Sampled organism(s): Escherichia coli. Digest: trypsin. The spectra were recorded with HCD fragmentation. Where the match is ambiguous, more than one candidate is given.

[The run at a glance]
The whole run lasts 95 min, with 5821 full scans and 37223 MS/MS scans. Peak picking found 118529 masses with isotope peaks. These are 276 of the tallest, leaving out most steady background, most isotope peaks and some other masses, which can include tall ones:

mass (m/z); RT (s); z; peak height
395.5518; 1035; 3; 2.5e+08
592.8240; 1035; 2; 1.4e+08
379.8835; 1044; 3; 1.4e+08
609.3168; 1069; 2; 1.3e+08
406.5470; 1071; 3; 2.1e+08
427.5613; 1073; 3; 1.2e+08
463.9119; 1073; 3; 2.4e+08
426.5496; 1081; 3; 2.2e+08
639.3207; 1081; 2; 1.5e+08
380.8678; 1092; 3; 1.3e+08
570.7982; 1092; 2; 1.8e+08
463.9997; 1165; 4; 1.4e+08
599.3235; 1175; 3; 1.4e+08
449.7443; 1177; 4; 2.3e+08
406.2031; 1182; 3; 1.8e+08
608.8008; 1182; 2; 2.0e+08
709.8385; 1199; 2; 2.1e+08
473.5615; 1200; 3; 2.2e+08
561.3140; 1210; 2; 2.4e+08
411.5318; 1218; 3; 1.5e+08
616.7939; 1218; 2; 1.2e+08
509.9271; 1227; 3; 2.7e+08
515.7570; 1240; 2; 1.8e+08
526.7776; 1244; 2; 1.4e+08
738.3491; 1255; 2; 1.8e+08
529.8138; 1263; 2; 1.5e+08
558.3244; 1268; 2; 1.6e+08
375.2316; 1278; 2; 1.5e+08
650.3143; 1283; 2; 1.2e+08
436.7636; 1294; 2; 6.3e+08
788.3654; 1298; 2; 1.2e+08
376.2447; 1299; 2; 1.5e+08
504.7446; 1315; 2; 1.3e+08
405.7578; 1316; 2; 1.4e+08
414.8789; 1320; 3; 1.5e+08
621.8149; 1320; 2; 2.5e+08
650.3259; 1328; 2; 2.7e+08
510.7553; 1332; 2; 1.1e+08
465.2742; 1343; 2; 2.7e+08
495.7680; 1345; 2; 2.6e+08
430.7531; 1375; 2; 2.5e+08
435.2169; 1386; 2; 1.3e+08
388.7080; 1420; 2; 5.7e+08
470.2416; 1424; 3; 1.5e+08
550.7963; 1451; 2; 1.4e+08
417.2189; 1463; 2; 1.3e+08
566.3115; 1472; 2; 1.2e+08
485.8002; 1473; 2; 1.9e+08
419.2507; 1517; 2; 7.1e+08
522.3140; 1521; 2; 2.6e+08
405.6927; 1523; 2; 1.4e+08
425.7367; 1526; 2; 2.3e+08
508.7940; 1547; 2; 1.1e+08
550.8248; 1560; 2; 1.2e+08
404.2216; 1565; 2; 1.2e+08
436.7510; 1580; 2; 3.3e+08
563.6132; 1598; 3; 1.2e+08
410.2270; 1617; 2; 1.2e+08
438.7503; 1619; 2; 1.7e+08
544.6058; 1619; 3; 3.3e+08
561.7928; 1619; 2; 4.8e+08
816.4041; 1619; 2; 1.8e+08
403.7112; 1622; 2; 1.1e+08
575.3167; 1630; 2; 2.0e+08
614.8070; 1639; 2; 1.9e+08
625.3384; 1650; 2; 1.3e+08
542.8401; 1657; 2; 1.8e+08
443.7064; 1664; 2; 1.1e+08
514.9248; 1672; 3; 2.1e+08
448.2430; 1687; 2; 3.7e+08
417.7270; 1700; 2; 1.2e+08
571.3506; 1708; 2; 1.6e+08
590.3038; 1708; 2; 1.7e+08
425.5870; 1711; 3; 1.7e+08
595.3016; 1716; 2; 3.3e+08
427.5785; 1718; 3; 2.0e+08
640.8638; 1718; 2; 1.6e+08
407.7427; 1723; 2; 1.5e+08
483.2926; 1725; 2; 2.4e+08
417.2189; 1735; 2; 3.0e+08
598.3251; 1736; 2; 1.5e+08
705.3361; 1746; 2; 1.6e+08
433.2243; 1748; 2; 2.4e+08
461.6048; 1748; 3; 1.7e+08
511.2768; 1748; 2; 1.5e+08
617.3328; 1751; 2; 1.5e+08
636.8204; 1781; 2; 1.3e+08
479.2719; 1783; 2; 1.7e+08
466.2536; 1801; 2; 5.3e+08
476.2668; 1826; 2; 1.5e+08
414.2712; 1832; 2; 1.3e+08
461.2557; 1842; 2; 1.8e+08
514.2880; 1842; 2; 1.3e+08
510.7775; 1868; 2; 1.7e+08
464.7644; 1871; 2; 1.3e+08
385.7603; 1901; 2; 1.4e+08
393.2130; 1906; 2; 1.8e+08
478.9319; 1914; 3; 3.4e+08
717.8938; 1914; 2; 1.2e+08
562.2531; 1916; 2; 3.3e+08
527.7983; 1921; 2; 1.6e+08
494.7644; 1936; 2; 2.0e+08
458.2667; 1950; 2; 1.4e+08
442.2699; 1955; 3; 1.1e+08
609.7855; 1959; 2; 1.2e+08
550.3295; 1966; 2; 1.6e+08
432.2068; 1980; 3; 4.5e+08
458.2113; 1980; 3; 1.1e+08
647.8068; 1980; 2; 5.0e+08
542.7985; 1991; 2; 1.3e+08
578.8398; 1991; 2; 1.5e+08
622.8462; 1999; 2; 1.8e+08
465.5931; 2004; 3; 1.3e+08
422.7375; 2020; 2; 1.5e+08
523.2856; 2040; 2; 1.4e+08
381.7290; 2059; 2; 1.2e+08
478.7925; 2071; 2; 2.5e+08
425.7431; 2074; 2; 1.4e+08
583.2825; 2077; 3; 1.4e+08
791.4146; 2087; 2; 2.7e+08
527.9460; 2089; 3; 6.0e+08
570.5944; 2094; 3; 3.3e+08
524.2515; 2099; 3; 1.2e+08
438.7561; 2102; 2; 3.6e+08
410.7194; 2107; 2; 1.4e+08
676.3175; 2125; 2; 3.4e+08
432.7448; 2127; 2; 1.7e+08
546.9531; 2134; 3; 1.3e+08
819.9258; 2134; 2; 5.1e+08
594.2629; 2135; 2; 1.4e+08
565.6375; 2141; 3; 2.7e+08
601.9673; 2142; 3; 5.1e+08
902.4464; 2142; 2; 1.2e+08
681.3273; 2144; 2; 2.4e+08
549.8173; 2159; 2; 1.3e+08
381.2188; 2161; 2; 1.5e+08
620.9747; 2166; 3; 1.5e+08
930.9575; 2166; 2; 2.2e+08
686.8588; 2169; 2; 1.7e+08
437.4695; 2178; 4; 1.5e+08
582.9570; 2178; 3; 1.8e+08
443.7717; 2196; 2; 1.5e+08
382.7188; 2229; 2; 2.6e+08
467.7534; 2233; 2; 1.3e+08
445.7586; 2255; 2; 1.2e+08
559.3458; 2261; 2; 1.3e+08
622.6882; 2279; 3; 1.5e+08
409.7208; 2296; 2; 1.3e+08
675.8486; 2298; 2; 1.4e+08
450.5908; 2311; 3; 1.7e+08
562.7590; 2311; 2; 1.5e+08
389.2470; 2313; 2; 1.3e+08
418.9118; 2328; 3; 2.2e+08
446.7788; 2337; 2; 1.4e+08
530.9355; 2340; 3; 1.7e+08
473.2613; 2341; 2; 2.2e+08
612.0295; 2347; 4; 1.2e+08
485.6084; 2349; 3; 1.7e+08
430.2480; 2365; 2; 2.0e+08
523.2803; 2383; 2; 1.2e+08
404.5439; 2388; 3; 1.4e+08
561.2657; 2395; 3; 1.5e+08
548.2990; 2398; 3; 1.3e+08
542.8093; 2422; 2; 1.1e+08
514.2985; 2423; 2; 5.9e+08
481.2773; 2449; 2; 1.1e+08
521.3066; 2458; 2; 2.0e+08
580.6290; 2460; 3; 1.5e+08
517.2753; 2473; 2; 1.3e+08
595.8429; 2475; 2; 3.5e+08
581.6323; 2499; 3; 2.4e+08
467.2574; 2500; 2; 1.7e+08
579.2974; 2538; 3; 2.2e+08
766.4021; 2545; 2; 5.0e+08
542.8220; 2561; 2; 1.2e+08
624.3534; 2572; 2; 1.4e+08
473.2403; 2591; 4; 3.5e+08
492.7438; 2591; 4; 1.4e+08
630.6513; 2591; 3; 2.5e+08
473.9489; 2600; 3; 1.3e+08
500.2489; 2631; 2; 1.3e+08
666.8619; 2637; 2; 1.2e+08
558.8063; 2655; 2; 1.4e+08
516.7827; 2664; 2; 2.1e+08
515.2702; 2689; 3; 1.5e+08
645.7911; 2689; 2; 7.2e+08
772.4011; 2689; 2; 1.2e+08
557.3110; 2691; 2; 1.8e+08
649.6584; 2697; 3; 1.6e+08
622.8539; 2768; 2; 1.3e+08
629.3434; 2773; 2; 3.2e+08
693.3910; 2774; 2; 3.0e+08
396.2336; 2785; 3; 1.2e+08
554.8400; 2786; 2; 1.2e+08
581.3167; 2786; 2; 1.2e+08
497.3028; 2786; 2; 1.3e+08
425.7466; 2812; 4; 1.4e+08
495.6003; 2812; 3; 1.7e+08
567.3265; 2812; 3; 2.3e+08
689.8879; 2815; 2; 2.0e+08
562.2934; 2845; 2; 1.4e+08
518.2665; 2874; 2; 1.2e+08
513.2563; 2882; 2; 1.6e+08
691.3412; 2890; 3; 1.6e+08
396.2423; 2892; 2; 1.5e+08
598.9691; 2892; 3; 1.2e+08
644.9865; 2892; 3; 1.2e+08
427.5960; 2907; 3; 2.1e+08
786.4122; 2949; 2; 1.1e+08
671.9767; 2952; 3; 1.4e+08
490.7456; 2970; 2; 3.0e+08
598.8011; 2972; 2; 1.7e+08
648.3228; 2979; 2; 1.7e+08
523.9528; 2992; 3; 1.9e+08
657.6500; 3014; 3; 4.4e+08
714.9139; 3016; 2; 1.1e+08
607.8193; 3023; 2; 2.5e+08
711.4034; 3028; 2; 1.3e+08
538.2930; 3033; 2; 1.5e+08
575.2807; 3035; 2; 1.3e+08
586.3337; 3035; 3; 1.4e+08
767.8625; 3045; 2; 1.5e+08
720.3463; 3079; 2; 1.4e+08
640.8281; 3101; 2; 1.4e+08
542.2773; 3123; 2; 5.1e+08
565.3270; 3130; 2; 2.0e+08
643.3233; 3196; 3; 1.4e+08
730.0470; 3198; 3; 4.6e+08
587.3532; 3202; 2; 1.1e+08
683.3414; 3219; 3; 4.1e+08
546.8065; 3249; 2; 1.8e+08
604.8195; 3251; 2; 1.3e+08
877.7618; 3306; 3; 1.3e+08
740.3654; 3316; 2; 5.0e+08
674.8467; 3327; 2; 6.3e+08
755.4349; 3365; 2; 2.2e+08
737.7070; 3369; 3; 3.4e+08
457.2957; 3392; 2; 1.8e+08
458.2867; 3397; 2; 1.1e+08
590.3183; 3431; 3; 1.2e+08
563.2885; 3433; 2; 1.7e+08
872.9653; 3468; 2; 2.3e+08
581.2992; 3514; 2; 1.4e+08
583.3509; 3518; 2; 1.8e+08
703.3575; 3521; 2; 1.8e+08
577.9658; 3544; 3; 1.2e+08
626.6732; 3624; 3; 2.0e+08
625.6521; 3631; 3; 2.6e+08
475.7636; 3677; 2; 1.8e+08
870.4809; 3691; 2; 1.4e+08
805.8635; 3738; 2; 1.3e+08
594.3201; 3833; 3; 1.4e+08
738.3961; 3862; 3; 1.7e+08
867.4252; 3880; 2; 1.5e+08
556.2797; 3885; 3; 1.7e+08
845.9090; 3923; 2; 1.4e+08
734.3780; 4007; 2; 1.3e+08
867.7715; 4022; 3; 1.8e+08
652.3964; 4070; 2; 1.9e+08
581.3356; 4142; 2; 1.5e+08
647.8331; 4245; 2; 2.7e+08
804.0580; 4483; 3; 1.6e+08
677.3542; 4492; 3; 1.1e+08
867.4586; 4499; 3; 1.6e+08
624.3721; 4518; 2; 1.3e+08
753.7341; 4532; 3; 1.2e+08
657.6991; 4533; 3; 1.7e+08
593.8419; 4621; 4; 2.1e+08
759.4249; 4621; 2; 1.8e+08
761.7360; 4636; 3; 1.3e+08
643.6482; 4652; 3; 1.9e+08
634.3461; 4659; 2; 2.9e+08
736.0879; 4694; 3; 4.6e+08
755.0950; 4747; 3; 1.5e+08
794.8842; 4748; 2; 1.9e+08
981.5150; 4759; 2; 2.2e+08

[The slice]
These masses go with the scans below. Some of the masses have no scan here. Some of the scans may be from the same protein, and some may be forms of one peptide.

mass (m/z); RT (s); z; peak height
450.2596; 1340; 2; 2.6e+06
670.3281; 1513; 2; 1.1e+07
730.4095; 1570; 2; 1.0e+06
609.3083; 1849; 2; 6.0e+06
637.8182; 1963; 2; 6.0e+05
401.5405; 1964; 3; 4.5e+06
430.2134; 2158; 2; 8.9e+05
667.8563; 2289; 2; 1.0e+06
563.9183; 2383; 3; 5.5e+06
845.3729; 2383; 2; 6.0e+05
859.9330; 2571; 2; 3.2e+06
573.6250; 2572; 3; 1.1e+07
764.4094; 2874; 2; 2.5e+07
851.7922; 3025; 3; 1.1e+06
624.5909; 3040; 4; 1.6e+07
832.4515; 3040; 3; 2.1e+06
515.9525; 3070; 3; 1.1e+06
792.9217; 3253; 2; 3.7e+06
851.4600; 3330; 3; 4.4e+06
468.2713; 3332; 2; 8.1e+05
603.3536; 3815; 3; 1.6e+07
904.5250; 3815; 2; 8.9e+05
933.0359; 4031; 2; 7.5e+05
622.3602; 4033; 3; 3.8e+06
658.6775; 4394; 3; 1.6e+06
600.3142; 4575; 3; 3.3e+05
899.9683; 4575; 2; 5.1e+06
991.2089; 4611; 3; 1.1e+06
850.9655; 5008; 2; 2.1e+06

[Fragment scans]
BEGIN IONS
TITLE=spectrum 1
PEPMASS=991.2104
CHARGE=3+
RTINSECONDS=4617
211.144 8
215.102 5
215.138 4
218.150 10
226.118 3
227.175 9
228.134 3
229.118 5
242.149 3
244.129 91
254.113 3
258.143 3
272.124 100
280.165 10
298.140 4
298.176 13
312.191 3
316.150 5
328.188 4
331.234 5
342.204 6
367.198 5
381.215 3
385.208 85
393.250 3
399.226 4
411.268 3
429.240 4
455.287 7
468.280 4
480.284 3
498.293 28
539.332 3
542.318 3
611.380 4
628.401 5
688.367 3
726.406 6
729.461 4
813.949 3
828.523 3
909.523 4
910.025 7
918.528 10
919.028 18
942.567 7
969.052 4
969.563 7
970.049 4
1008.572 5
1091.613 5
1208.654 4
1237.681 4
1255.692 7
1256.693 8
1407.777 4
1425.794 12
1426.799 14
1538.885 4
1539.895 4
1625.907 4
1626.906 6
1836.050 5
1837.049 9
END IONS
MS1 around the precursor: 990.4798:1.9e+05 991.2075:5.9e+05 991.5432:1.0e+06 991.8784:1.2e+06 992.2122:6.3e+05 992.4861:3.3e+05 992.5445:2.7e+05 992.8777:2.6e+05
Top hit: ASSNLIKQLQERGLVAQVTDEEALAER as its M+3 isotope (confidence 0.30)
Source protein: Tyrosine--tRNA ligase (tyrS, P0AGK0), if the peptide is right
Identified fragments: 280.165 (y5++), 542.318 (b10++), 688.367 (y6), 910.025 (b17-H2O++), 919.028 (b17++), 1407.777 (b13-H2O), 1425.794 (b13), 1426.799 (b13 isotope), 1538.885 (b14), 1539.895 (b14 isotope), 1837.049 (b17)

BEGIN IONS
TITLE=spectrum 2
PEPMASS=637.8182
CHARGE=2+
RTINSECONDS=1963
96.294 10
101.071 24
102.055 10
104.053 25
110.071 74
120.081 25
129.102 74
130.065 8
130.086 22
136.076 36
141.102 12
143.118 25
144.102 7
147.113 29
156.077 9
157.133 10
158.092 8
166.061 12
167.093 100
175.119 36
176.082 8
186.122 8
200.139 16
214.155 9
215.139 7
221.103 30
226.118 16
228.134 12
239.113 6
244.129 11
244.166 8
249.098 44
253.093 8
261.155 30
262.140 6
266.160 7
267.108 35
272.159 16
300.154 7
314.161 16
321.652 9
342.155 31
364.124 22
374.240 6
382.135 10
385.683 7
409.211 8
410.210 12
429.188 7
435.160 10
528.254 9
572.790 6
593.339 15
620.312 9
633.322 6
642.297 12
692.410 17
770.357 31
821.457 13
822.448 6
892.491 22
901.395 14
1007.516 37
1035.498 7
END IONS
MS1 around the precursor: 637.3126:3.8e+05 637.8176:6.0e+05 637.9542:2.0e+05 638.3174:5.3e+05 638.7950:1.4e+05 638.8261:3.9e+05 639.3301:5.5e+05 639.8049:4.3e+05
Top hit: H(cam)FSVNQMINK (confidence 0.35); else (cam)-HFSVNQMINK (confidence 0.30)
The fragments leave the site open.
Source protein: Tyrosine--tRNA ligase (tyrS, P0AGK0), if the peptide is right
Identified fragments (best match): 101.071 (imm Q), 104.053 (imm M), 110.071 (imm H), 120.081 (imm F), 129.102 (y1-H2O), 130.086 (y1-NH3), 147.113 (y1), 167.093 (a1), 244.129 (y2-NH3), 261.155 (y2), 314.161 (a2), 321.652 (b5++), 342.155 (b2), 374.240 (y3), 385.683 (b6++), 429.188 (b3), 528.254 (b4), 642.297 (b5), 770.357 (b6), 901.395 (b7)

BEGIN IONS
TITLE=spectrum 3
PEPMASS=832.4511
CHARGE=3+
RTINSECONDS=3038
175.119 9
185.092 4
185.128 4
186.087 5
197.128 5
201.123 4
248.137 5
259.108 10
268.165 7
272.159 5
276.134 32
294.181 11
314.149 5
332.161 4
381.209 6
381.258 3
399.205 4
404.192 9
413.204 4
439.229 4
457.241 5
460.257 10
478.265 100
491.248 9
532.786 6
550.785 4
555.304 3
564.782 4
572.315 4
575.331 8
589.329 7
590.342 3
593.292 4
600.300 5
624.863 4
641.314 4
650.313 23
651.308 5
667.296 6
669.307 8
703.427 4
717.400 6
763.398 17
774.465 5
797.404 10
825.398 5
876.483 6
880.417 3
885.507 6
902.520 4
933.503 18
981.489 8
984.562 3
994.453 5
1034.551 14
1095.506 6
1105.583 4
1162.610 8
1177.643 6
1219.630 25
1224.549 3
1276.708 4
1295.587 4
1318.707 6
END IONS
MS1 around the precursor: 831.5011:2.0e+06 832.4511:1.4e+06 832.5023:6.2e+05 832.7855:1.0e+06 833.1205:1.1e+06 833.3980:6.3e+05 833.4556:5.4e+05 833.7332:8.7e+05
Top hit: FQQAGHKPVALVGGATGLIGDPSFK (confidence 0.99)
Source protein: Tyrosine--tRNA ligase (tyrS, P0AGK0)
Identified fragments: 185.092 (internal PS), 185.128 (internal AL), 186.087 (internal GGA), 197.128 (internal PV), 248.137 (a2), 259.108 (b2-NH3), 268.165 (internal PVA), 272.159 (internal TGL), 276.134 (b2), 294.181 (y2), 314.149 (internal PSF-H2O), 332.161 (internal PSF), 381.209 (y3), 399.205 (b7++), 404.192 (b3), 460.257 (y4-H2O), 478.265 (y4), 532.786 (b10++), 589.329 (b11++), 593.292 (y5), 641.314 (a6), 650.313 (y6), 669.307 (b6), 763.398 (y7), 797.404 (b7), 876.483 (y8), 933.503 (y9), 1034.551 (y10), 1105.583 (y11), 1162.610 (y12), 1177.643 (b11), 1219.630 (y13), 1276.708 (b12), 1318.707 (y14)

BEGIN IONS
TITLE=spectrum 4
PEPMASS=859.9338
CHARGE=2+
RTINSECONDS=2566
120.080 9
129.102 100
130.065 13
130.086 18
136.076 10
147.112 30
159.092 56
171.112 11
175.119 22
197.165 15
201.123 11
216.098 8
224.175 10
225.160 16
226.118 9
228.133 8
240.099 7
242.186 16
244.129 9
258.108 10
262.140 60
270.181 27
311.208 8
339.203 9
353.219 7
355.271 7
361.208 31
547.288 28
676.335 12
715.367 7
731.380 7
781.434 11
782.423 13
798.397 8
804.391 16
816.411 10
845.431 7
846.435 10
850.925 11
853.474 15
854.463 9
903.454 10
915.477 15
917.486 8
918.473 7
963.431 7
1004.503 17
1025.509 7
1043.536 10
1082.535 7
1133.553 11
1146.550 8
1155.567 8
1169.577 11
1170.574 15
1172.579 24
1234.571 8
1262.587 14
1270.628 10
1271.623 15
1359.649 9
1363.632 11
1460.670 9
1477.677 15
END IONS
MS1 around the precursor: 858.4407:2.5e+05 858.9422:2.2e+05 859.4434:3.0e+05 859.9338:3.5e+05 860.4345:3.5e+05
Top hit: KLNTEETVQEWVDK (confidence 0.99)
Source protein: Tyrosine--tRNA ligase (tyrS, P0AGK0)
Identified fragments: 129.102 (y1-H2O), 130.086 (y1-NH3), 147.112 (y1), 159.092 (imm W), 201.123 (internal TV), 216.098 (internal NT), 224.175 (b2-H2O), 225.160 (b2-NH3), 228.133 (internal LN), 240.099 (internal QE-H2O), 242.186 (b2), 244.129 (y2-H2O), 258.108 (internal QE), 262.140 (y2), 339.203 (b3-NH3), 361.208 (y3), 547.288 (y4), 676.335 (y5), 715.367 (b6), 798.397 (b7-H2O), 804.391 (y6), 816.411 (b7), 850.925 (parent-H2O++), 903.454 (y7), 915.477 (b8), 1004.503 (y8), 1043.536 (b9), 1133.553 (y9), 1172.579 (b10), 1262.587 (y10), 1363.632 (y11), 1477.677 (y12)

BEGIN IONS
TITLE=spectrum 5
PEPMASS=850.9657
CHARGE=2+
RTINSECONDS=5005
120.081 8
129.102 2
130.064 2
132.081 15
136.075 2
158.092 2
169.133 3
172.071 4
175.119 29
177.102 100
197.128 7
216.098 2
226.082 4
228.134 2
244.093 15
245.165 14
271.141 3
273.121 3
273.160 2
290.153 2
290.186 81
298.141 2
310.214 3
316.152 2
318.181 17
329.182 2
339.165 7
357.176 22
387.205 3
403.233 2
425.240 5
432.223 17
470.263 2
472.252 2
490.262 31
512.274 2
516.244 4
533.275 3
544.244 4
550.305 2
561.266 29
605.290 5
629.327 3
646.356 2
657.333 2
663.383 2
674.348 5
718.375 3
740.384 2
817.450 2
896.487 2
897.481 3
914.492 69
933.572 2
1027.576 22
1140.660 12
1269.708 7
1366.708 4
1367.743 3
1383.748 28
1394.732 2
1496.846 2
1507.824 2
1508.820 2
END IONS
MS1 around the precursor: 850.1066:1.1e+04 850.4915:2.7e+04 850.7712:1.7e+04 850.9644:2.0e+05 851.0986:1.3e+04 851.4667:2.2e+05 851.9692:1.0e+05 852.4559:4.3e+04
Top hit: (cam)-FINELLPVIDSLDR (confidence 0.70)
Source protein: Protein GrpE (grpE, Q7ABI1), if the peptide is right
Identified fragments: 120.081 (imm F), 158.092 (y1-NH3), 169.133 (internal PV-CO), 175.119 (y1), 177.102 (a1), 197.128 (internal PV), 216.098 (internal NE-CO), 226.082 (internal NE-H2O), 228.134 (internal IN), 244.093 (internal NE), 273.121 (y2-NH3), 290.186 (a2), 298.141 (internal IDS-H2O), 310.214 (internal LPV), 316.152 (internal IDS), 318.181 (b2), 339.165 (internal INE-H2O), 357.176 (internal INE), 403.233 (y3), 425.240 (internal PVID), 432.223 (b3), 470.263 (internal INEL), 472.252 (y4-H2O), 490.262 (y4), 512.274 (internal PVIDS), 533.275 (a4), 544.244 (b4-NH3), 561.266 (b4), 605.290 (y5), 646.356 (a5), 674.348 (b5), 718.375 (y6), 896.487 (y8-H2O), 914.492 (y8), 1027.576 (y9), 1140.660 (y10), 1269.708 (y11), 1366.708 (y12-NH3), 1383.748 (y12)

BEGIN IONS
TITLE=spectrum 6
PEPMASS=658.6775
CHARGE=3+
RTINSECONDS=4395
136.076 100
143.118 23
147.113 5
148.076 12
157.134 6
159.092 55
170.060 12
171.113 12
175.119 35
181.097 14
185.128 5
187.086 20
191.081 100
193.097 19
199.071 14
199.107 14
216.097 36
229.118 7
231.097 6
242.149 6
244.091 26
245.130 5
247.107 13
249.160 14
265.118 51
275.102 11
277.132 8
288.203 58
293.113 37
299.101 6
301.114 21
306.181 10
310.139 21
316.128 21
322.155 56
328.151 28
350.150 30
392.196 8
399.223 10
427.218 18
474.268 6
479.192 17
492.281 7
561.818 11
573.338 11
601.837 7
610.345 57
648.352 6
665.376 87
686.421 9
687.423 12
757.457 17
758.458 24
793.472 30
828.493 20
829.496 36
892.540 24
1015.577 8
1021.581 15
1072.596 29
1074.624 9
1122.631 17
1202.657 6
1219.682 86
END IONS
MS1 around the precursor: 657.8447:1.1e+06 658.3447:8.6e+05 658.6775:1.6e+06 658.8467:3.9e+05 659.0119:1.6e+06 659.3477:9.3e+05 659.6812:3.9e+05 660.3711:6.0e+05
Top hit: YWEYIPTEVKPFFVR (confidence 0.99)
Source protein: Trifunctional NAD biosynthesis/regulator protein NadR (nadR, P27278)
Identified fragments: 136.076 (imm Y), 159.092 (imm W), 171.113 (internal PT-CO), 175.119 (y1), 181.097 (internal PT-H2O), 199.107 (internal PT), 229.118 (internal EV), 231.097 (internal TE), 245.130 (internal PF), 265.118 (internal EY-CO), 275.102 (internal EY-H2O), 293.113 (internal EY), 310.139 (internal PTE-H2O), 316.128 (internal WE), 322.155 (a2), 328.151 (internal PTE), 350.150 (b2), 392.196 (internal PFF), 427.218 (internal PTEV), 479.192 (b3), 561.818 (y9++), 601.837 (y10-NH3++), 610.345 (y10++), 648.352 (y5-NH3), 665.376 (y5), 793.472 (y6), 892.540 (y7), 1021.581 (y8), 1122.631 (y9), 1202.657 (y10-NH3), 1219.682 (y10)

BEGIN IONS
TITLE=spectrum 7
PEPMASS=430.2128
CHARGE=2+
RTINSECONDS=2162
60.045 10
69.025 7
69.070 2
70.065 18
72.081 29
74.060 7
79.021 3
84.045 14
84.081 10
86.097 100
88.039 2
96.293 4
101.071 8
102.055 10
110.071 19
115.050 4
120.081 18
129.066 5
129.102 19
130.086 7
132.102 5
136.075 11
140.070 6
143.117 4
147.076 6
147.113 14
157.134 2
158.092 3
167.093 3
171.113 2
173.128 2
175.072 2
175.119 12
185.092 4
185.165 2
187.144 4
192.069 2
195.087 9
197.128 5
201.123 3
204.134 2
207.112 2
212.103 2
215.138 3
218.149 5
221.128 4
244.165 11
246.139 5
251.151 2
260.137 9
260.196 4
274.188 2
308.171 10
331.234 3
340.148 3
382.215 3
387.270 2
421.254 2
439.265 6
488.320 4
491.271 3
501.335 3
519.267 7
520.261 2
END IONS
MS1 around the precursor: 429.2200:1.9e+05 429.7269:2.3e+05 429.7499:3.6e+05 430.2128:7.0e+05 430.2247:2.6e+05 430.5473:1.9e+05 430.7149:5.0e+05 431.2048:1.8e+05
Top hit: SSFDYLK (confidence 0.90)
Source protein: Trifunctional NAD biosynthesis/regulator protein NadR (nadR, P27278)
Identified fragments: 60.045 (a1), 84.081 (imm K-NH3), 86.097 (imm L/I), 88.039 (imm D), 120.081 (imm F), 129.102 (y1-H2O), 130.086 (y1-NH3), 136.075 (imm Y), 147.076 (a2), 147.113 (y1), 175.072 (b2), 260.196 (y2)

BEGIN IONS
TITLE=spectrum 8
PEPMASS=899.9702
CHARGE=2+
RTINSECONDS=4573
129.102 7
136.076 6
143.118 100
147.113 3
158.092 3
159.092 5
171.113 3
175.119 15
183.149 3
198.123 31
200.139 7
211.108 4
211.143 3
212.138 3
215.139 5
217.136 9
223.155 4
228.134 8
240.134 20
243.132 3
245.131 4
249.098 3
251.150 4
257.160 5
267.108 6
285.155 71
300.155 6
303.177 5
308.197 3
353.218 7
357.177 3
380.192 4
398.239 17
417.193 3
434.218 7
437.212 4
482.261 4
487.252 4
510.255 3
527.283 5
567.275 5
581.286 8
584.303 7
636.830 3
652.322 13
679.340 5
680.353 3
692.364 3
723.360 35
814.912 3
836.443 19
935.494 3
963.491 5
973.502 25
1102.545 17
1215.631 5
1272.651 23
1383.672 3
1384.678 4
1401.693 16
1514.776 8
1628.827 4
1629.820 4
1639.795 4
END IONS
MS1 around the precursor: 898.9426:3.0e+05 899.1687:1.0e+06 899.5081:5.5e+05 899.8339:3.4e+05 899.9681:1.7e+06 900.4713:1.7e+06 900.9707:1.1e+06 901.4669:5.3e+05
Top hit: VANLEAQLAEAQTRER (confidence 0.90)
Source protein: a variant or close relative of Protein GrpE (grpE, Q7ABI1)
Identified fragments: 143.118 (a2), 158.092 (y1-NH3), 171.113 (b2), 175.119 (y1), 200.139 (internal NL-CO), 215.139 (internal LE-CO), 228.134 (internal NL), 243.132 (internal LE), 257.160 (a3), 285.155 (b3), 357.177 (internal NLE), 398.239 (b4), 510.255 (b5-NH3), 527.283 (b5), 581.286 (b6-NH3), 636.830 (y11++), 692.364 (y12-H2O++), 814.912 (y14++), 1272.651 (y11), 1383.672 (y12-H2O), 1384.678 (y12-NH3), 1401.693 (y12), 1514.776 (y13), 1628.827 (y14), 1629.820 (y14 isotope)

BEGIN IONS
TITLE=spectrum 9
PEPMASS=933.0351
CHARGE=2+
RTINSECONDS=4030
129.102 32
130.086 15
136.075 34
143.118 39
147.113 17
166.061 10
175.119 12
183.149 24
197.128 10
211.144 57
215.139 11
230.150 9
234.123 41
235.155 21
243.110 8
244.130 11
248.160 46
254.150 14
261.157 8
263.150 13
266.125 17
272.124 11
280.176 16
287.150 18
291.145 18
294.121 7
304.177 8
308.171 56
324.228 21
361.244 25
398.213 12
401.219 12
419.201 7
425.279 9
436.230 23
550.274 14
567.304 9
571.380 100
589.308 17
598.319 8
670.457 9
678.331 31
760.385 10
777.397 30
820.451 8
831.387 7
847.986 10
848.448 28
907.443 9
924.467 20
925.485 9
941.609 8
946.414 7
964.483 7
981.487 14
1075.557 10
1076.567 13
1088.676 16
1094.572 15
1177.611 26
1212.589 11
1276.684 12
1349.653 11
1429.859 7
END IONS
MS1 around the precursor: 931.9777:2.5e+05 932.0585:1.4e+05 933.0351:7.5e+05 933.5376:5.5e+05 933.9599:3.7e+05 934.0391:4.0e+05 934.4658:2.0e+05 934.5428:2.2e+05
Top hit: (cam)-LHQNQVFGLTVPLITK (confidence 0.60); else LH(cam)QNQVFGLTVPLITK (confidence 0.20)
The fragments leave the site open.
Source protein: Tyrosine--tRNA ligase (tyrS, P0AGK0), if the peptide is right
Identified fragments (best match): 129.102 (y1-H2O), 130.086 (y1-NH3), 143.118 (a1), 147.113 (y1), 183.149 (internal PL-CO), 197.128 (internal VP), 211.144 (internal PL), 215.139 (internal LT), 230.150 (y2-H2O), 243.110 (internal QN), 248.160 (y2), 266.125 (internal HQ), 280.176 (a2), 308.171 (b2), 324.228 (internal PLI), 361.244 (y3), 419.201 (b3-NH3), 425.279 (internal PLIT), 436.230 (b3), 550.274 (b4), 571.380 (y5), 589.308 (b10-H2O++), 598.319 (b10++), 670.457 (y6), 678.331 (b5), 777.397 (b6), 847.986 (y15++), 907.443 (b7-NH3), 924.467 (b7), 941.609 (y9), 981.487 (b8), 1076.567 (b9-H2O), 1088.676 (y10), 1094.572 (b9), 1177.611 (b10-H2O), 1276.684 (b11-H2O)

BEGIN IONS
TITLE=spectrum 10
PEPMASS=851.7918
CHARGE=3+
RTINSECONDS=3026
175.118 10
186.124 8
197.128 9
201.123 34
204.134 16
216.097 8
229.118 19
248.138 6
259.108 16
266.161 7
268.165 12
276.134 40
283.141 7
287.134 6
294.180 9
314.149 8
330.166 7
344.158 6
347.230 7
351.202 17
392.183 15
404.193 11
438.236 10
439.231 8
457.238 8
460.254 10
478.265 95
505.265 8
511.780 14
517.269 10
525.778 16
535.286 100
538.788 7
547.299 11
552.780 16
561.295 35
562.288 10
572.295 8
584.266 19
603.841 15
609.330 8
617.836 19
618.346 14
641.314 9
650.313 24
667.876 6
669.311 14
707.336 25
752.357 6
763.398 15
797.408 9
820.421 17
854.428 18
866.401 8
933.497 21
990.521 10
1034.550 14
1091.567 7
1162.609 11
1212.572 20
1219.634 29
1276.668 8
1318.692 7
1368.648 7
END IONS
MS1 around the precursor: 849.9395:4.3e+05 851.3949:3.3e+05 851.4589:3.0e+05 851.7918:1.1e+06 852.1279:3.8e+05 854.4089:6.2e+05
Top hit: no peptide assigned

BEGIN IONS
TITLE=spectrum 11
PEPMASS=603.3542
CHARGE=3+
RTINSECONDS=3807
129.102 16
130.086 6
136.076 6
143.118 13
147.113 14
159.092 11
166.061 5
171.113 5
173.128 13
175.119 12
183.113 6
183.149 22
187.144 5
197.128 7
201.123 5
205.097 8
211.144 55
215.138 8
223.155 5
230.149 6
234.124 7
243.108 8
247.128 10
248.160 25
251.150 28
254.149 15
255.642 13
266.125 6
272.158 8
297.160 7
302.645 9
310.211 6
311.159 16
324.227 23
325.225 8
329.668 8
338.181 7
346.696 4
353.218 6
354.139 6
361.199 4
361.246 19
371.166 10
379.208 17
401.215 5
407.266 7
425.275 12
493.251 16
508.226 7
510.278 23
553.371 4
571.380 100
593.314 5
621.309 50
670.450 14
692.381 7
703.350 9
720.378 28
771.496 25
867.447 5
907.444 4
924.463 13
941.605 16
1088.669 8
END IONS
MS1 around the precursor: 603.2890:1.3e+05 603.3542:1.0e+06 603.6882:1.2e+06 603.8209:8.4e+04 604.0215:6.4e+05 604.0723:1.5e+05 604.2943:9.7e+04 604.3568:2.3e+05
Top hit: LHQNQVFGLTVPLITK (confidence 0.99)
Source protein: Tyrosine--tRNA ligase (tyrS, P0AGK0)
Identified fragments: 129.102 (y1-H2O), 130.086 (y1-NH3), 143.118 (internal GL-CO), 147.113 (y1), 171.113 (internal GL), 173.128 (internal TV-CO), 183.113 (internal TV-H2O), 183.149 (internal PL-CO), 187.144 (internal LT-CO), 197.128 (internal VP), 201.123 (internal TV), 205.097 (internal FG), 211.144 (internal PL), 215.138 (internal LT), 223.155 (a2), 230.149 (y2-H2O), 243.108 (internal QN), 247.128 (b4++), 248.160 (y2), 251.150 (b2), 254.149 (internal GLT-H2O), 266.125 (internal HQ), 272.158 (internal GLT), 302.645 (b5-NH3++), 310.211 (internal VPL), 311.159 (b5++), 324.227 (internal PLI), 361.199 (b3-H2O), 361.246 (y3), 371.166 (internal QNQ), 379.208 (b3), 425.275 (internal PLIT), 493.251 (b4), 508.226 (internal HQNQ), 510.278 (b9-H2O++), 553.371 (y5-H2O), 571.380 (y5), 593.314 (a5), 621.309 (b5), 670.450 (y6), 692.381 (a6), 703.350 (b6-NH3), 720.378 (b6), 771.496 (y7), 867.447 (b7), 907.444 (b8-NH3), 924.463 (b8), 941.605 (y9), 1088.669 (y10)

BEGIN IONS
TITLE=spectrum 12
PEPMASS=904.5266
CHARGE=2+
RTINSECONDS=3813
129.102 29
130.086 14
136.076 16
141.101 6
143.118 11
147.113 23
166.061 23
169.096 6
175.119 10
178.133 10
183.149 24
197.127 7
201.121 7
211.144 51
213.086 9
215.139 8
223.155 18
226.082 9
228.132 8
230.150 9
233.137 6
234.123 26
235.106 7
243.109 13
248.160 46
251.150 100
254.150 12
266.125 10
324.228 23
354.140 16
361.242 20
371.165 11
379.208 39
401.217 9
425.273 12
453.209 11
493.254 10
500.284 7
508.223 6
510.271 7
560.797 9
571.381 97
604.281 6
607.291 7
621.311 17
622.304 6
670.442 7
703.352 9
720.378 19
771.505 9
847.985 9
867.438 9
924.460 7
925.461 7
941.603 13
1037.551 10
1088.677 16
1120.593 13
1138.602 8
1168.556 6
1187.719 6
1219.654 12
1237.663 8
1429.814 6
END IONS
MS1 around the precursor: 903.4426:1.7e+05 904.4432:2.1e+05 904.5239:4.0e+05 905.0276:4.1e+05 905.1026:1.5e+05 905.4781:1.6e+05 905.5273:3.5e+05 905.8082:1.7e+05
The same neutral mass as scan 11, at another charge and at about the same time. Recurring here: that scan's y1, y2, y3, y5, y6, y7, y9 and y10.
Top hit: LHQNQVFGLTVPLITK (confidence 0.99)
Source protein: Tyrosine--tRNA ligase (tyrS, P0AGK0)
Identified fragments: 129.102 (y1-H2O), 130.086 (y1-NH3), 147.113 (y1), 183.149 (internal PL-CO), 197.127 (internal VP), 201.121 (internal TV), 211.144 (internal PL), 215.139 (internal LT), 223.155 (a2), 228.132 (internal QV), 230.150 (y2-H2O), 233.137 (b2-H2O), 243.109 (internal QN), 248.160 (y2), 251.150 (b2), 266.125 (internal HQ), 324.228 (internal PLI), 361.242 (y3), 371.165 (internal QNQ), 379.208 (b3), 425.273 (internal PLIT), 493.254 (b4), 508.223 (internal HQNQ), 510.271 (b9-H2O++), 560.797 (b10-H2O++), 571.381 (y5), 604.281 (b5-NH3), 621.311 (b5), 670.442 (y6), 703.352 (b6-NH3), 720.378 (b6), 771.505 (y7), 847.985 (y15++), 867.438 (b7), 924.460 (b8), 925.461 (b8 isotope), 941.603 (y9), 1037.551 (b9), 1088.677 (y10), 1120.593 (b10-H2O), 1138.602 (b10), 1187.719 (y11), 1219.654 (b11-H2O), 1237.663 (b11), 1429.814 (y13)

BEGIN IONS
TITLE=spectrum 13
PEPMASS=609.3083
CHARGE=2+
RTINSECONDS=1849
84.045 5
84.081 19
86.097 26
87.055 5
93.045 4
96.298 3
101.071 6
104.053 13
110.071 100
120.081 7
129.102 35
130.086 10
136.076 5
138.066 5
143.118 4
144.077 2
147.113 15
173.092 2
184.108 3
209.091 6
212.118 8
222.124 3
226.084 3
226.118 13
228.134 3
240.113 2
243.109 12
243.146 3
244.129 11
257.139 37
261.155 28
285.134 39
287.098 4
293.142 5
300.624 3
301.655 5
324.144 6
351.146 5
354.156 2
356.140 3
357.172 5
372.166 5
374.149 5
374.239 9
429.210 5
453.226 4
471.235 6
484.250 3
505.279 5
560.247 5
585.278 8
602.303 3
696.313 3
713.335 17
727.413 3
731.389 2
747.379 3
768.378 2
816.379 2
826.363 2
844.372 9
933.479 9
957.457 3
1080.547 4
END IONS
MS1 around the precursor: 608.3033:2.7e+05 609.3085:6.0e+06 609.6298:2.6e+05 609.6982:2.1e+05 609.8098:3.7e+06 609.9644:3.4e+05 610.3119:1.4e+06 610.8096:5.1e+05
Top hit: HFSVNQMINK (confidence 0.99)
Source protein: Tyrosine--tRNA ligase (tyrS, P0AGK0)
Identified fragments: 84.045 (imm Q-NH3), 84.081 (imm K-NH3), 86.097 (imm L/I), 87.055 (imm N), 101.071 (imm Q), 104.053 (imm M), 110.071 (imm H), 120.081 (imm F), 129.102 (y1-H2O), 130.086 (y1-NH3), 147.113 (y1), 228.134 (internal IN), 243.109 (internal NQ), 243.146 (y2-H2O), 244.129 (y2-NH3), 257.139 (a2), 261.155 (y2), 285.134 (b2), 293.142 (b5++), 354.156 (b3-H2O), 357.172 (b6++), 372.166 (b3), 374.149 (internal NQM), 374.239 (y3), 429.210 (internal SVNQ), 453.226 (b4-H2O), 471.235 (b4), 505.279 (y4), 585.278 (b5), 696.313 (b6-NH3), 713.335 (b6), 747.379 (y6), 816.379 (a7), 826.363 (b7-H2O), 844.372 (b7), 933.479 (y8), 957.457 (b8), 1080.547 (y9)

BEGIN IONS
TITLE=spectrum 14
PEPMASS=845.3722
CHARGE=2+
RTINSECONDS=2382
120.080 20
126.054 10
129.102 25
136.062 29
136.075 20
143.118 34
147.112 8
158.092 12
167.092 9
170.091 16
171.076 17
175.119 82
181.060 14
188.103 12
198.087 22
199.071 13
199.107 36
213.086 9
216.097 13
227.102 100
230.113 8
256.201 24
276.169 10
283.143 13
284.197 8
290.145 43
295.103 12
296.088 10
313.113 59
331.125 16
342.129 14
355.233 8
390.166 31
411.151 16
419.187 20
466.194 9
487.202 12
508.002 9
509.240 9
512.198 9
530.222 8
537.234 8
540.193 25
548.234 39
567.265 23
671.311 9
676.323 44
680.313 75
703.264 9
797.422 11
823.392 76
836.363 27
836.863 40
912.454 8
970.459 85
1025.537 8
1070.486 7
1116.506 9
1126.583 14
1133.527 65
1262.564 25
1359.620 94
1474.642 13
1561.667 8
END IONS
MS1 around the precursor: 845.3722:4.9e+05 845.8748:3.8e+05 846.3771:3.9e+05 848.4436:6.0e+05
Top hit: QSDPEYFFKEEDR (confidence 0.99)
Source protein: Tyrosine--tRNA ligase (tyrS, P0AGK0)
Identified fragments: 120.080 (imm F), 136.075 (imm Y), 158.092 (y1-NH3), 175.119 (y1), 188.103 (a2), 198.087 (b2-H2O), 199.071 (b2-NH3), 199.107 (internal PE-CO), 213.086 (internal DP), 216.097 (b2), 227.102 (internal PE), 276.169 (internal FK), 290.145 (y2), 313.113 (b3-H2O), 331.125 (b3), 342.129 (internal DPE), 390.166 (internal PEY), 411.151 (b4-NH3), 419.187 (y3), 530.222 (y4-H2O), 537.234 (internal PEYF), 540.193 (b5-NH3), 548.234 (y4), 567.265 (y8++), 671.311 (y10-H2O++), 676.323 (y5), 680.313 (y10++), 823.392 (y6), 836.363 (parent-H2O++), 836.863 (parent-NH3++), 970.459 (y7), 1116.506 (y8-NH3), 1133.527 (y8), 1262.564 (y9), 1359.620 (y10), 1474.642 (y11), 1561.667 (y12)

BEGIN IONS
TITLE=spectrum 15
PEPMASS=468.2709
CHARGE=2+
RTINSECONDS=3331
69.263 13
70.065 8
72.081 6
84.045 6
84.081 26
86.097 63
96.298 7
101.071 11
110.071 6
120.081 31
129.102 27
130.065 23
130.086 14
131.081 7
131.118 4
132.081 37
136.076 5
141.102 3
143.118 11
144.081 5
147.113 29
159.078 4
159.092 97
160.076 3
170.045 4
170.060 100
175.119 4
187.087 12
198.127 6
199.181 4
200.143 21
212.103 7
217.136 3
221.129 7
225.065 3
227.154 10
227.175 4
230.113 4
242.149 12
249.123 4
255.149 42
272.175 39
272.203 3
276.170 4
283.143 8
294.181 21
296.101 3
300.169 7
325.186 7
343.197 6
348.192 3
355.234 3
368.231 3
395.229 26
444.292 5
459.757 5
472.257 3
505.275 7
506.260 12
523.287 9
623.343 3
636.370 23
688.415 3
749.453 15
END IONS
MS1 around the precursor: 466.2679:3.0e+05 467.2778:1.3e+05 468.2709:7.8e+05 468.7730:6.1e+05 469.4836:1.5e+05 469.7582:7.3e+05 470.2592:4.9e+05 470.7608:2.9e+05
Top hit: WLLQTFK (confidence 0.99)
Source protein: Trifunctional NAD biosynthesis/regulator protein NadR (nadR, P27278)
Identified fragments: 84.045 (imm Q-NH3), 84.081 (imm K-NH3), 86.097 (imm L/I), 101.071 (imm Q), 120.081 (imm F), 129.102 (y1-H2O), 130.086 (y1-NH3), 147.113 (y1), 159.092 (imm W), 199.181 (internal LL-CO), 212.103 (internal QT-H2O), 221.129 (internal TF-CO), 227.175 (internal LL), 230.113 (internal QT), 242.149 (internal LQ), 249.123 (internal TF), 272.175 (a2), 276.170 (y2-H2O), 294.181 (y2), 300.169 (b2), 325.186 (internal LQT-H2O), 343.197 (internal LQT), 355.234 (internal LLQ), 395.229 (y3), 459.757 (parent-NH3++), 505.275 (y4-H2O), 506.260 (y4-NH3), 523.287 (y4), 636.370 (y5), 749.453 (y6)

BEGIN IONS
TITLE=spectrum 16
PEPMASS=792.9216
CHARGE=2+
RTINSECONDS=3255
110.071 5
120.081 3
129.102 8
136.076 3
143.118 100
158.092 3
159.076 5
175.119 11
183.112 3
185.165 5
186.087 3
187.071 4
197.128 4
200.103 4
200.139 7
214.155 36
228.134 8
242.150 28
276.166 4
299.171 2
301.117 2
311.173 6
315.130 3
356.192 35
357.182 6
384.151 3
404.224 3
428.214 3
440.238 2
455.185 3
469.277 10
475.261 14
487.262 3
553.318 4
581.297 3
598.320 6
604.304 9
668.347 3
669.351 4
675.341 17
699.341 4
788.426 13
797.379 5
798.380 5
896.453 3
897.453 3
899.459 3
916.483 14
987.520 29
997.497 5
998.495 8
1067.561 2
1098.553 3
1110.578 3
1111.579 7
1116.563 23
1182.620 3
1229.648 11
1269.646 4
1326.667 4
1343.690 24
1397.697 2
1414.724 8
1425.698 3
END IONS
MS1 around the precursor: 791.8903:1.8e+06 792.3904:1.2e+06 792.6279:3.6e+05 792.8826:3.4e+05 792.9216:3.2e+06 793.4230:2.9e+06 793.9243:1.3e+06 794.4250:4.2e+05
Top hit: (cam)-IANLEAQLAEAQTR (confidence 0.85)
Source protein: Protein GrpE (grpE, Q7ABI1)
Identified fragments: 143.118 (a1), 158.092 (y1-NH3), 175.119 (y1), 186.087 (internal AN), 200.103 (internal AQ), 200.139 (internal NL-CO), 214.155 (a2), 228.134 (internal NL), 242.150 (b2), 276.166 (y2), 299.171 (internal ANL), 356.192 (b3), 404.224 (y3), 428.214 (internal ANLE), 469.277 (b4), 475.261 (y4), 581.297 (b5-NH3), 598.320 (b5), 604.304 (y5), 669.351 (b6), 675.341 (y6), 788.426 (y7), 899.459 (y8-NH3), 916.483 (y8), 987.520 (y9), 1098.553 (y10-H2O), 1110.578 (b10), 1116.563 (y10), 1229.648 (y11), 1326.667 (y12-NH3), 1343.690 (y12), 1397.697 (y13-NH3), 1414.724 (y13)

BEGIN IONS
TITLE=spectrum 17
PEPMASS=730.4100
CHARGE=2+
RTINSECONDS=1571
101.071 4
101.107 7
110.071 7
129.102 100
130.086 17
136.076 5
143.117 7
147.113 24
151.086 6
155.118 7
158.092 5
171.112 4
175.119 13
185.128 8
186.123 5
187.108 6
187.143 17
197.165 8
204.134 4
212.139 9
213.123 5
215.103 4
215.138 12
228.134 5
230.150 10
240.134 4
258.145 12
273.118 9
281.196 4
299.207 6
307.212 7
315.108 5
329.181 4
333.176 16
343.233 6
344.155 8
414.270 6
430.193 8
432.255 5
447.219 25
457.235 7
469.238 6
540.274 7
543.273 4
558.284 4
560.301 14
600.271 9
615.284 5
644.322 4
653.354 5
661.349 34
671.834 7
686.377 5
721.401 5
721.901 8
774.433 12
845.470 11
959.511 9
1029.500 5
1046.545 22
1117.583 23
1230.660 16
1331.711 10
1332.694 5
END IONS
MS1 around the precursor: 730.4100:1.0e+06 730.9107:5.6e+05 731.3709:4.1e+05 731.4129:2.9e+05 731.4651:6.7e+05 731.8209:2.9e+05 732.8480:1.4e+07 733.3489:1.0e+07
Top hit: KTIASNAITINGEK (confidence 0.99)
Source protein: Tyrosine--tRNA ligase (tyrS, P0AGK0)
Identified fragments: 101.107 (a1), 129.102 (y1-H2O), 130.086 (y1-NH3), 147.113 (y1), 185.128 (internal IA), 187.143 (internal TI-CO), 212.139 (b2-H2O), 213.123 (b2-NH3), 215.138 (internal TI), 228.134 (internal IN), 230.150 (b2), 258.145 (y2-H2O), 273.118 (internal ASN), 329.181 (internal TIN), 333.176 (y3), 343.233 (b3), 344.155 (internal ASNA), 414.270 (b4), 430.193 (y4-NH3), 447.219 (y4), 543.273 (y5-NH3), 560.301 (y5), 644.322 (y6-NH3), 661.349 (y6), 686.377 (b7), 721.401 (parent-H2O++), 721.901 (parent-NH3++), 774.433 (y7), 845.470 (y8), 959.511 (y9), 1046.545 (y10), 1117.583 (y11), 1230.660 (y12), 1331.711 (y13)

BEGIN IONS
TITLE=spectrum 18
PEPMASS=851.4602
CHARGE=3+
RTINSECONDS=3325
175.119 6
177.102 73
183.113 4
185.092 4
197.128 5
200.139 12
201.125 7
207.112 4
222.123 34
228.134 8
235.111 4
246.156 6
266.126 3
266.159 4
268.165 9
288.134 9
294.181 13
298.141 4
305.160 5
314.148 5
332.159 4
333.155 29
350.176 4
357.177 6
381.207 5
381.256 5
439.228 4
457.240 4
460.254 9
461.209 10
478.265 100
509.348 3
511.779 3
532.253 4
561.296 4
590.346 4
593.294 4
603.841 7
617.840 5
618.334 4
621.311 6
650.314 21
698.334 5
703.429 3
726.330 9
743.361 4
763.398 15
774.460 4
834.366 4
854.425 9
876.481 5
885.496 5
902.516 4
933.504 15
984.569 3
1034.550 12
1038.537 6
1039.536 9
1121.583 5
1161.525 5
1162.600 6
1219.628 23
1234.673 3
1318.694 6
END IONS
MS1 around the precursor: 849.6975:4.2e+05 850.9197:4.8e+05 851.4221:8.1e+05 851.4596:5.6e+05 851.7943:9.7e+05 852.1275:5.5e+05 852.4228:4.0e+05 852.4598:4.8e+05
Against scan 3, the neutral mass is about 57.03 Da heavier. Shared peaks include scan 3's y6, y7, y8, y9, y10, y12, y13 and y14. Shifted by that mass, divided by the ion's charge: scan 3's b2 to 333.155, b3 to 461.209, b6 to 726.330, b7 to 854.425, b10++ to 561.296.
Top hit: (cam)-FQQAGHKPVALVGGATGLIGDPSFK (confidence 0.75)
Source protein: Tyrosine--tRNA ligase (tyrS, P0AGK0), if the peptide is right
Identified fragments: 177.102 (a1), 185.092 (internal PS), 197.128 (internal PV), 266.126 (internal AGH), 266.159 (internal HK), 268.165 (internal PVA), 294.181 (y2), 305.160 (a2), 314.148 (internal PSF-H2O), 332.159 (internal PSF), 333.155 (b2), 460.254 (y4-H2O), 461.209 (b3), 478.265 (y4), 532.253 (b4), 561.296 (b10++), 593.294 (y5), 617.840 (b11++), 650.314 (y6), 698.334 (a6), 726.330 (b6), 763.398 (y7), 854.425 (b7), 876.481 (y8), 933.504 (y9), 1034.550 (y10), 1121.583 (b10), 1162.600 (y12), 1219.628 (y13), 1234.673 (b11), 1318.694 (y14)

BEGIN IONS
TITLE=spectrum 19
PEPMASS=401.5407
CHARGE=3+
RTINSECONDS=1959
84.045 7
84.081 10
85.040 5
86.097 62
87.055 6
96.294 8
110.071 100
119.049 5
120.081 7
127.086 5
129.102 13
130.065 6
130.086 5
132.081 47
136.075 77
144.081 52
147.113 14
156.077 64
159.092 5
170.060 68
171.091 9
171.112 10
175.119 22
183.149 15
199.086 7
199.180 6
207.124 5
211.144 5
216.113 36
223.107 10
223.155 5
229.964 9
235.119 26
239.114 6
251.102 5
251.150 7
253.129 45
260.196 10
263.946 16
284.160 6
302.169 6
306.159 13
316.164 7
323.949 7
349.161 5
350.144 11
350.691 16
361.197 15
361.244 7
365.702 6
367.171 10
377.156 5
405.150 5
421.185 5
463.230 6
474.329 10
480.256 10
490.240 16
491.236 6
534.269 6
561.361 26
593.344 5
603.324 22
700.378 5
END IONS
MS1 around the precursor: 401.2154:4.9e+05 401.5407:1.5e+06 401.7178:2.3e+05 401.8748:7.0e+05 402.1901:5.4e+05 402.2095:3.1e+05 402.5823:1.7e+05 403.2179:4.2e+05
Top hit: unassigned

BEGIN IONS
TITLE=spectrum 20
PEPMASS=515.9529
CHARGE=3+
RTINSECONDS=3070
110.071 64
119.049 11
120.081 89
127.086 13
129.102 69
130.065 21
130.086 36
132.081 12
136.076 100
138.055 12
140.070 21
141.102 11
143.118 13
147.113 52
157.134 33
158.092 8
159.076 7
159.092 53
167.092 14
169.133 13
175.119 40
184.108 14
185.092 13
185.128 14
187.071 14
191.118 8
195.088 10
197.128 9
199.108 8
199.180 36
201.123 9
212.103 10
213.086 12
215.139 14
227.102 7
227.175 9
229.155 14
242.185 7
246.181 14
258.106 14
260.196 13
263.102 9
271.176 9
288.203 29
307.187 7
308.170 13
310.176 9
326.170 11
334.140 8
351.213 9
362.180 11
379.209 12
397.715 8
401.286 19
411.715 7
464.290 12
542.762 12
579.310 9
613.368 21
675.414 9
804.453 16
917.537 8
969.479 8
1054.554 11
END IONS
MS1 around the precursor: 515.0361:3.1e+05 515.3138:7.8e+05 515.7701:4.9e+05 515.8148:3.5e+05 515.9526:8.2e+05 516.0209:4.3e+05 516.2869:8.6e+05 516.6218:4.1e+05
Top hit: IALGHAQYIDFAVK (confidence 0.90)
Source protein: Trifunctional NAD biosynthesis/regulator protein NadR (nadR, P27278)
Identified fragments: 110.071 (imm H), 120.081 (imm F), 129.102 (y1-H2O), 130.086 (y1-NH3), 136.076 (imm Y), 147.113 (y1), 157.134 (a2), 185.128 (b2), 229.155 (y2-NH3), 246.181 (y2), 308.170 (internal LGH), 334.140 (internal DFA), 379.209 (internal ALGH), 464.290 (y4), 579.310 (y5), 1054.554 (y9)

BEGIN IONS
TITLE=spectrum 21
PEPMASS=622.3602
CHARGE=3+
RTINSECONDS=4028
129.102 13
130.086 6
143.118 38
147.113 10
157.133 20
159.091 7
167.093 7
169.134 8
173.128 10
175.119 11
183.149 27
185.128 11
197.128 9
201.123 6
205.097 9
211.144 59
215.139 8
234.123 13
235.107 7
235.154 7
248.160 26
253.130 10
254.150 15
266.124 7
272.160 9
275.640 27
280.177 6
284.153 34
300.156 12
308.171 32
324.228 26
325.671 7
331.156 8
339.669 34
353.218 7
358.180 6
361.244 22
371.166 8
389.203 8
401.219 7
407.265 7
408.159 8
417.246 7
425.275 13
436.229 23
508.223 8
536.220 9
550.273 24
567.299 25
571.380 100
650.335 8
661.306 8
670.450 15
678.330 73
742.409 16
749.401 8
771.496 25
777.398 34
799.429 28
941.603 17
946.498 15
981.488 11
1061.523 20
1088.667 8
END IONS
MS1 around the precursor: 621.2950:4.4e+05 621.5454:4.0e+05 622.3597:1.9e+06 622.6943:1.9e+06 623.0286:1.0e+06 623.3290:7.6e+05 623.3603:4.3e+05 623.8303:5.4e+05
Compared with scan 11, the neutral mass is about 57.02 Da heavier. Shared peaks include scan 11's y1, y2, y3, y5, y6, y7, y9 and y10. Moved by the same mass, divided by the ion's charge: scan 11's b2 to 308.171, b3 to 436.229, b4 to 550.273, b4++ to 275.640, b5 to 678.330.
Top hit: (cam)-LHQNQVFGLTVPLITK (confidence 0.65); else LH(cam)QNQVFGLTVPLITK (confidence 0.10)
The fragments leave the site open.
Source protein: Tyrosine--tRNA ligase (tyrS, P0AGK0), if the peptide is right
Identified fragments (best match): 129.102 (y1-H2O), 130.086 (y1-NH3), 143.118 (a1), 147.113 (y1), 169.134 (internal VP-CO), 173.128 (internal TV-CO), 183.149 (internal PL-CO), 197.128 (internal VP), 201.123 (internal TV), 205.097 (internal FG), 211.144 (internal PL), 215.139 (internal LT), 248.160 (y2), 254.150 (internal GLT-H2O), 266.124 (internal HQ), 272.160 (internal GLT), 275.640 (b4++), 280.177 (a2), 308.171 (b2), 324.228 (internal PLI), 331.156 (b5-NH3++), 339.669 (b5++), 361.244 (y3), 371.166 (internal QNQ), 389.203 (b6++), 417.246 (internal VFGL), 425.275 (internal PLIT), 436.229 (b3), 508.223 (internal HQNQ), 550.273 (b4), 571.380 (y5), 650.335 (a5), 661.306 (b5-NH3), 670.450 (y6), 678.330 (b5), 749.401 (a6), 771.496 (y7), 777.398 (b6), 941.603 (y9), 981.488 (b8), 1088.667 (y10)

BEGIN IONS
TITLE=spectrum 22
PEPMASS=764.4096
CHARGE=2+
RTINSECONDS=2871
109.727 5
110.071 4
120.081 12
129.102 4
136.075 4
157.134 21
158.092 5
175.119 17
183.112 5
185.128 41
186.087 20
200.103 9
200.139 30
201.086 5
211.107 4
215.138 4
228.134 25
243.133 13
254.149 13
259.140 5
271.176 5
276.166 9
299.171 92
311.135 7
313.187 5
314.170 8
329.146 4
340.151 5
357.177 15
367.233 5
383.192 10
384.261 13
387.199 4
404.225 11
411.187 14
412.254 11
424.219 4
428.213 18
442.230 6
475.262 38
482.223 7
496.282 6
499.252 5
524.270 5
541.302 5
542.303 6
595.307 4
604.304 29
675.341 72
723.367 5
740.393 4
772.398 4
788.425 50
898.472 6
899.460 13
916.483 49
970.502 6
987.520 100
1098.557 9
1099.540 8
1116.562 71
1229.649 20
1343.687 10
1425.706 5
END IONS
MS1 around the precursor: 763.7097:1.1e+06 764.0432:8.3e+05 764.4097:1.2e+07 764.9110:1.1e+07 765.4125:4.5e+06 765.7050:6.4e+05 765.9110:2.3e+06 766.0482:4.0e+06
Against scan 16, this peptide measures about 57.02 Da lighter. The peaks in common include scan 16's y5, y6, y7, y8, y9, y10, y11 and y12. Moved by the same mass: that scan's b2 to 185.128, b3 to 299.171, b4 to 412.254, b5 to 541.302.
Top hit: IANLEAQLAEAQTR (confidence 0.99)
Source protein: Protein GrpE (grpE, Q7ABI1)
Identified fragments: 157.134 (a2), 158.092 (y1-NH3), 175.119 (y1), 185.128 (b2), 186.087 (internal AN), 200.103 (internal AQ), 200.139 (internal NL-CO), 201.086 (internal EA), 215.138 (internal LE-CO), 228.134 (internal NL), 243.133 (internal LE), 259.140 (y2-NH3), 271.176 (a3), 276.166 (y2), 299.171 (b3), 311.135 (internal EAQ-H2O), 313.187 (internal AQL), 314.170 (internal LEA), 329.146 (internal EAQ), 357.177 (internal NLE), 384.261 (a4), 387.199 (y3-NH3), 404.225 (y3), 412.254 (b4), 428.213 (internal ANLE), 442.230 (internal LEAQ), 475.262 (y4), 524.270 (b5-NH3), 541.302 (b5), 595.307 (b6-NH3), 604.304 (y5), 675.341 (y6), 723.367 (b7-NH3), 740.393 (b7), 788.425 (y7), 898.472 (y8-H2O), 899.460 (y8-NH3), 916.483 (y8), 970.502 (y9-NH3), 987.520 (y9), 1098.557 (y10-H2O), 1099.540 (y10-NH3), 1116.562 (y10), 1229.649 (y11), 1343.687 (y12)

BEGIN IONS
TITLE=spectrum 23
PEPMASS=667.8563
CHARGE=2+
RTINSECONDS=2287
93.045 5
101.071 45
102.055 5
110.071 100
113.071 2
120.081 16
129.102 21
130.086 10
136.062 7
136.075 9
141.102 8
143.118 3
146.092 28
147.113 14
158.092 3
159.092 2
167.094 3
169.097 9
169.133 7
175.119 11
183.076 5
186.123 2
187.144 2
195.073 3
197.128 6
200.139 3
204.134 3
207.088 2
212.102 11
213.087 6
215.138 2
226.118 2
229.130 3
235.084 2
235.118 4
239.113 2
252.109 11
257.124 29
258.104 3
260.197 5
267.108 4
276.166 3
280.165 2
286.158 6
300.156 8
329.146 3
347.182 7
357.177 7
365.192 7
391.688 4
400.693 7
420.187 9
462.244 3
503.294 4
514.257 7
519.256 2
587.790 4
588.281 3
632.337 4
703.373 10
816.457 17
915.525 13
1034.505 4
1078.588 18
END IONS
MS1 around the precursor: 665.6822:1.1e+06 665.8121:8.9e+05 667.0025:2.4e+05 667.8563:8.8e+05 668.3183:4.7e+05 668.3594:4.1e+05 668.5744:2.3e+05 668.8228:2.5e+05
Top hit: (cam)-AQYVLAEQVTR (confidence 0.70)
Source protein: Tyrosine--tRNA ligase (tyrS, P0AGK0), if the peptide is right
Identified fragments: 101.071 (a1), 102.055 (imm E), 136.075 (imm Y), 158.092 (y1-NH3), 175.119 (y1), 229.130 (a2), 239.113 (b2-H2O), 257.124 (b2), 276.166 (y2), 329.146 (internal AEQ), 357.177 (internal EQV), 420.187 (b3), 503.294 (y4), 519.256 (b4), 632.337 (b5), 703.373 (b6), 816.457 (y7), 915.525 (y8), 1078.588 (y9)

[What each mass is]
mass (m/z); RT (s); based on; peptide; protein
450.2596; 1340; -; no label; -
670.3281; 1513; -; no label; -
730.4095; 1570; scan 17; KTIASNAITINGEK; tyrS
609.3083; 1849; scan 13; HFSVNQMINK; tyrS
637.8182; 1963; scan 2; H(cam)FSVNQMINK (only a guess); tyrS, if the peptide is right
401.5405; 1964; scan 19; no label; -
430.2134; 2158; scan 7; SSFDYLK; nadR
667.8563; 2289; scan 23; (cam)-AQYVLAEQVTR (uncertain); tyrS, if the peptide is right
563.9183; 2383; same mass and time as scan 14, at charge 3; QSDPEYFFKEEDR; tyrS
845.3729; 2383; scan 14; QSDPEYFFKEEDR; tyrS
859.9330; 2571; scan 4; KLNTEETVQEWVDK; tyrS
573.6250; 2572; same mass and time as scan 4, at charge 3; KLNTEETVQEWVDK; tyrS
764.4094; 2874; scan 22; IANLEAQLAEAQTR; grpE
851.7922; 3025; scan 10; no label; -
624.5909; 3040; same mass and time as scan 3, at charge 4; FQQAGHKPVALVGGATGLIGDPSFK; tyrS
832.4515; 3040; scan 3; FQQAGHKPVALVGGATGLIGDPSFK; tyrS
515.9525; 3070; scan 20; IALGHAQYIDFAVK; nadR
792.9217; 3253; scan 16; (cam)-IANLEAQLAEAQTR; grpE
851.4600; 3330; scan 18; (cam)-FQQAGHKPVALVGGATGLIGDPSFK (uncertain); tyrS, if the peptide is right
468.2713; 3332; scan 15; WLLQTFK; nadR
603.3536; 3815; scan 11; LHQNQVFGLTVPLITK; tyrS
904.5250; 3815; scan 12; LHQNQVFGLTVPLITK; tyrS
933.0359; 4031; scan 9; (cam)-LHQNQVFGLTVPLITK (uncertain); tyrS, if the peptide is right
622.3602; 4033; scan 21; (cam)-LHQNQVFGLTVPLITK (uncertain); tyrS, if the peptide is right
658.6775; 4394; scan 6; YWEYIPTEVKPFFVR; nadR
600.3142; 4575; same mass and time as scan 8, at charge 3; VANLEAQLAEAQTRER; a variant or close relative of grpE
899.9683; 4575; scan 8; VANLEAQLAEAQTRER; a variant or close relative of grpE
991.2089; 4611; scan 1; ASSNLIKQLQERGLVAQVTDEEALAER as its M+3 isotope (only a guess); tyrS, if the peptide is right
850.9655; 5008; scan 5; (cam)-FINELLPVIDSLDR (uncertain); grpE, if the peptide is right

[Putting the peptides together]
- Scans 3, 4, 11, 12, 13, 14 and 17: 6 peptides of Tyrosine--tRNA ligase (tyrS, P0AGK0). These scans cover residues 61-85, 90-103, 145-154, 215-230 and 377-403 of its 424 residues. Scans 1, 2, 9, 18, 21 and 23 may belong here too.
- Scans 6, 7, 15 and 20: 4 peptides of Trifunctional NAD biosynthesis/regulator protein NadR (nadR, P27278). These scans cover residues 2-8, 126-132, 218-232 and 287-300 of its 410 residues.
- Scans 8, 16 and 22: 2 peptides of Protein GrpE (grpE, Q7ABI1) or of its close relatives. Scan 5 may belong here too.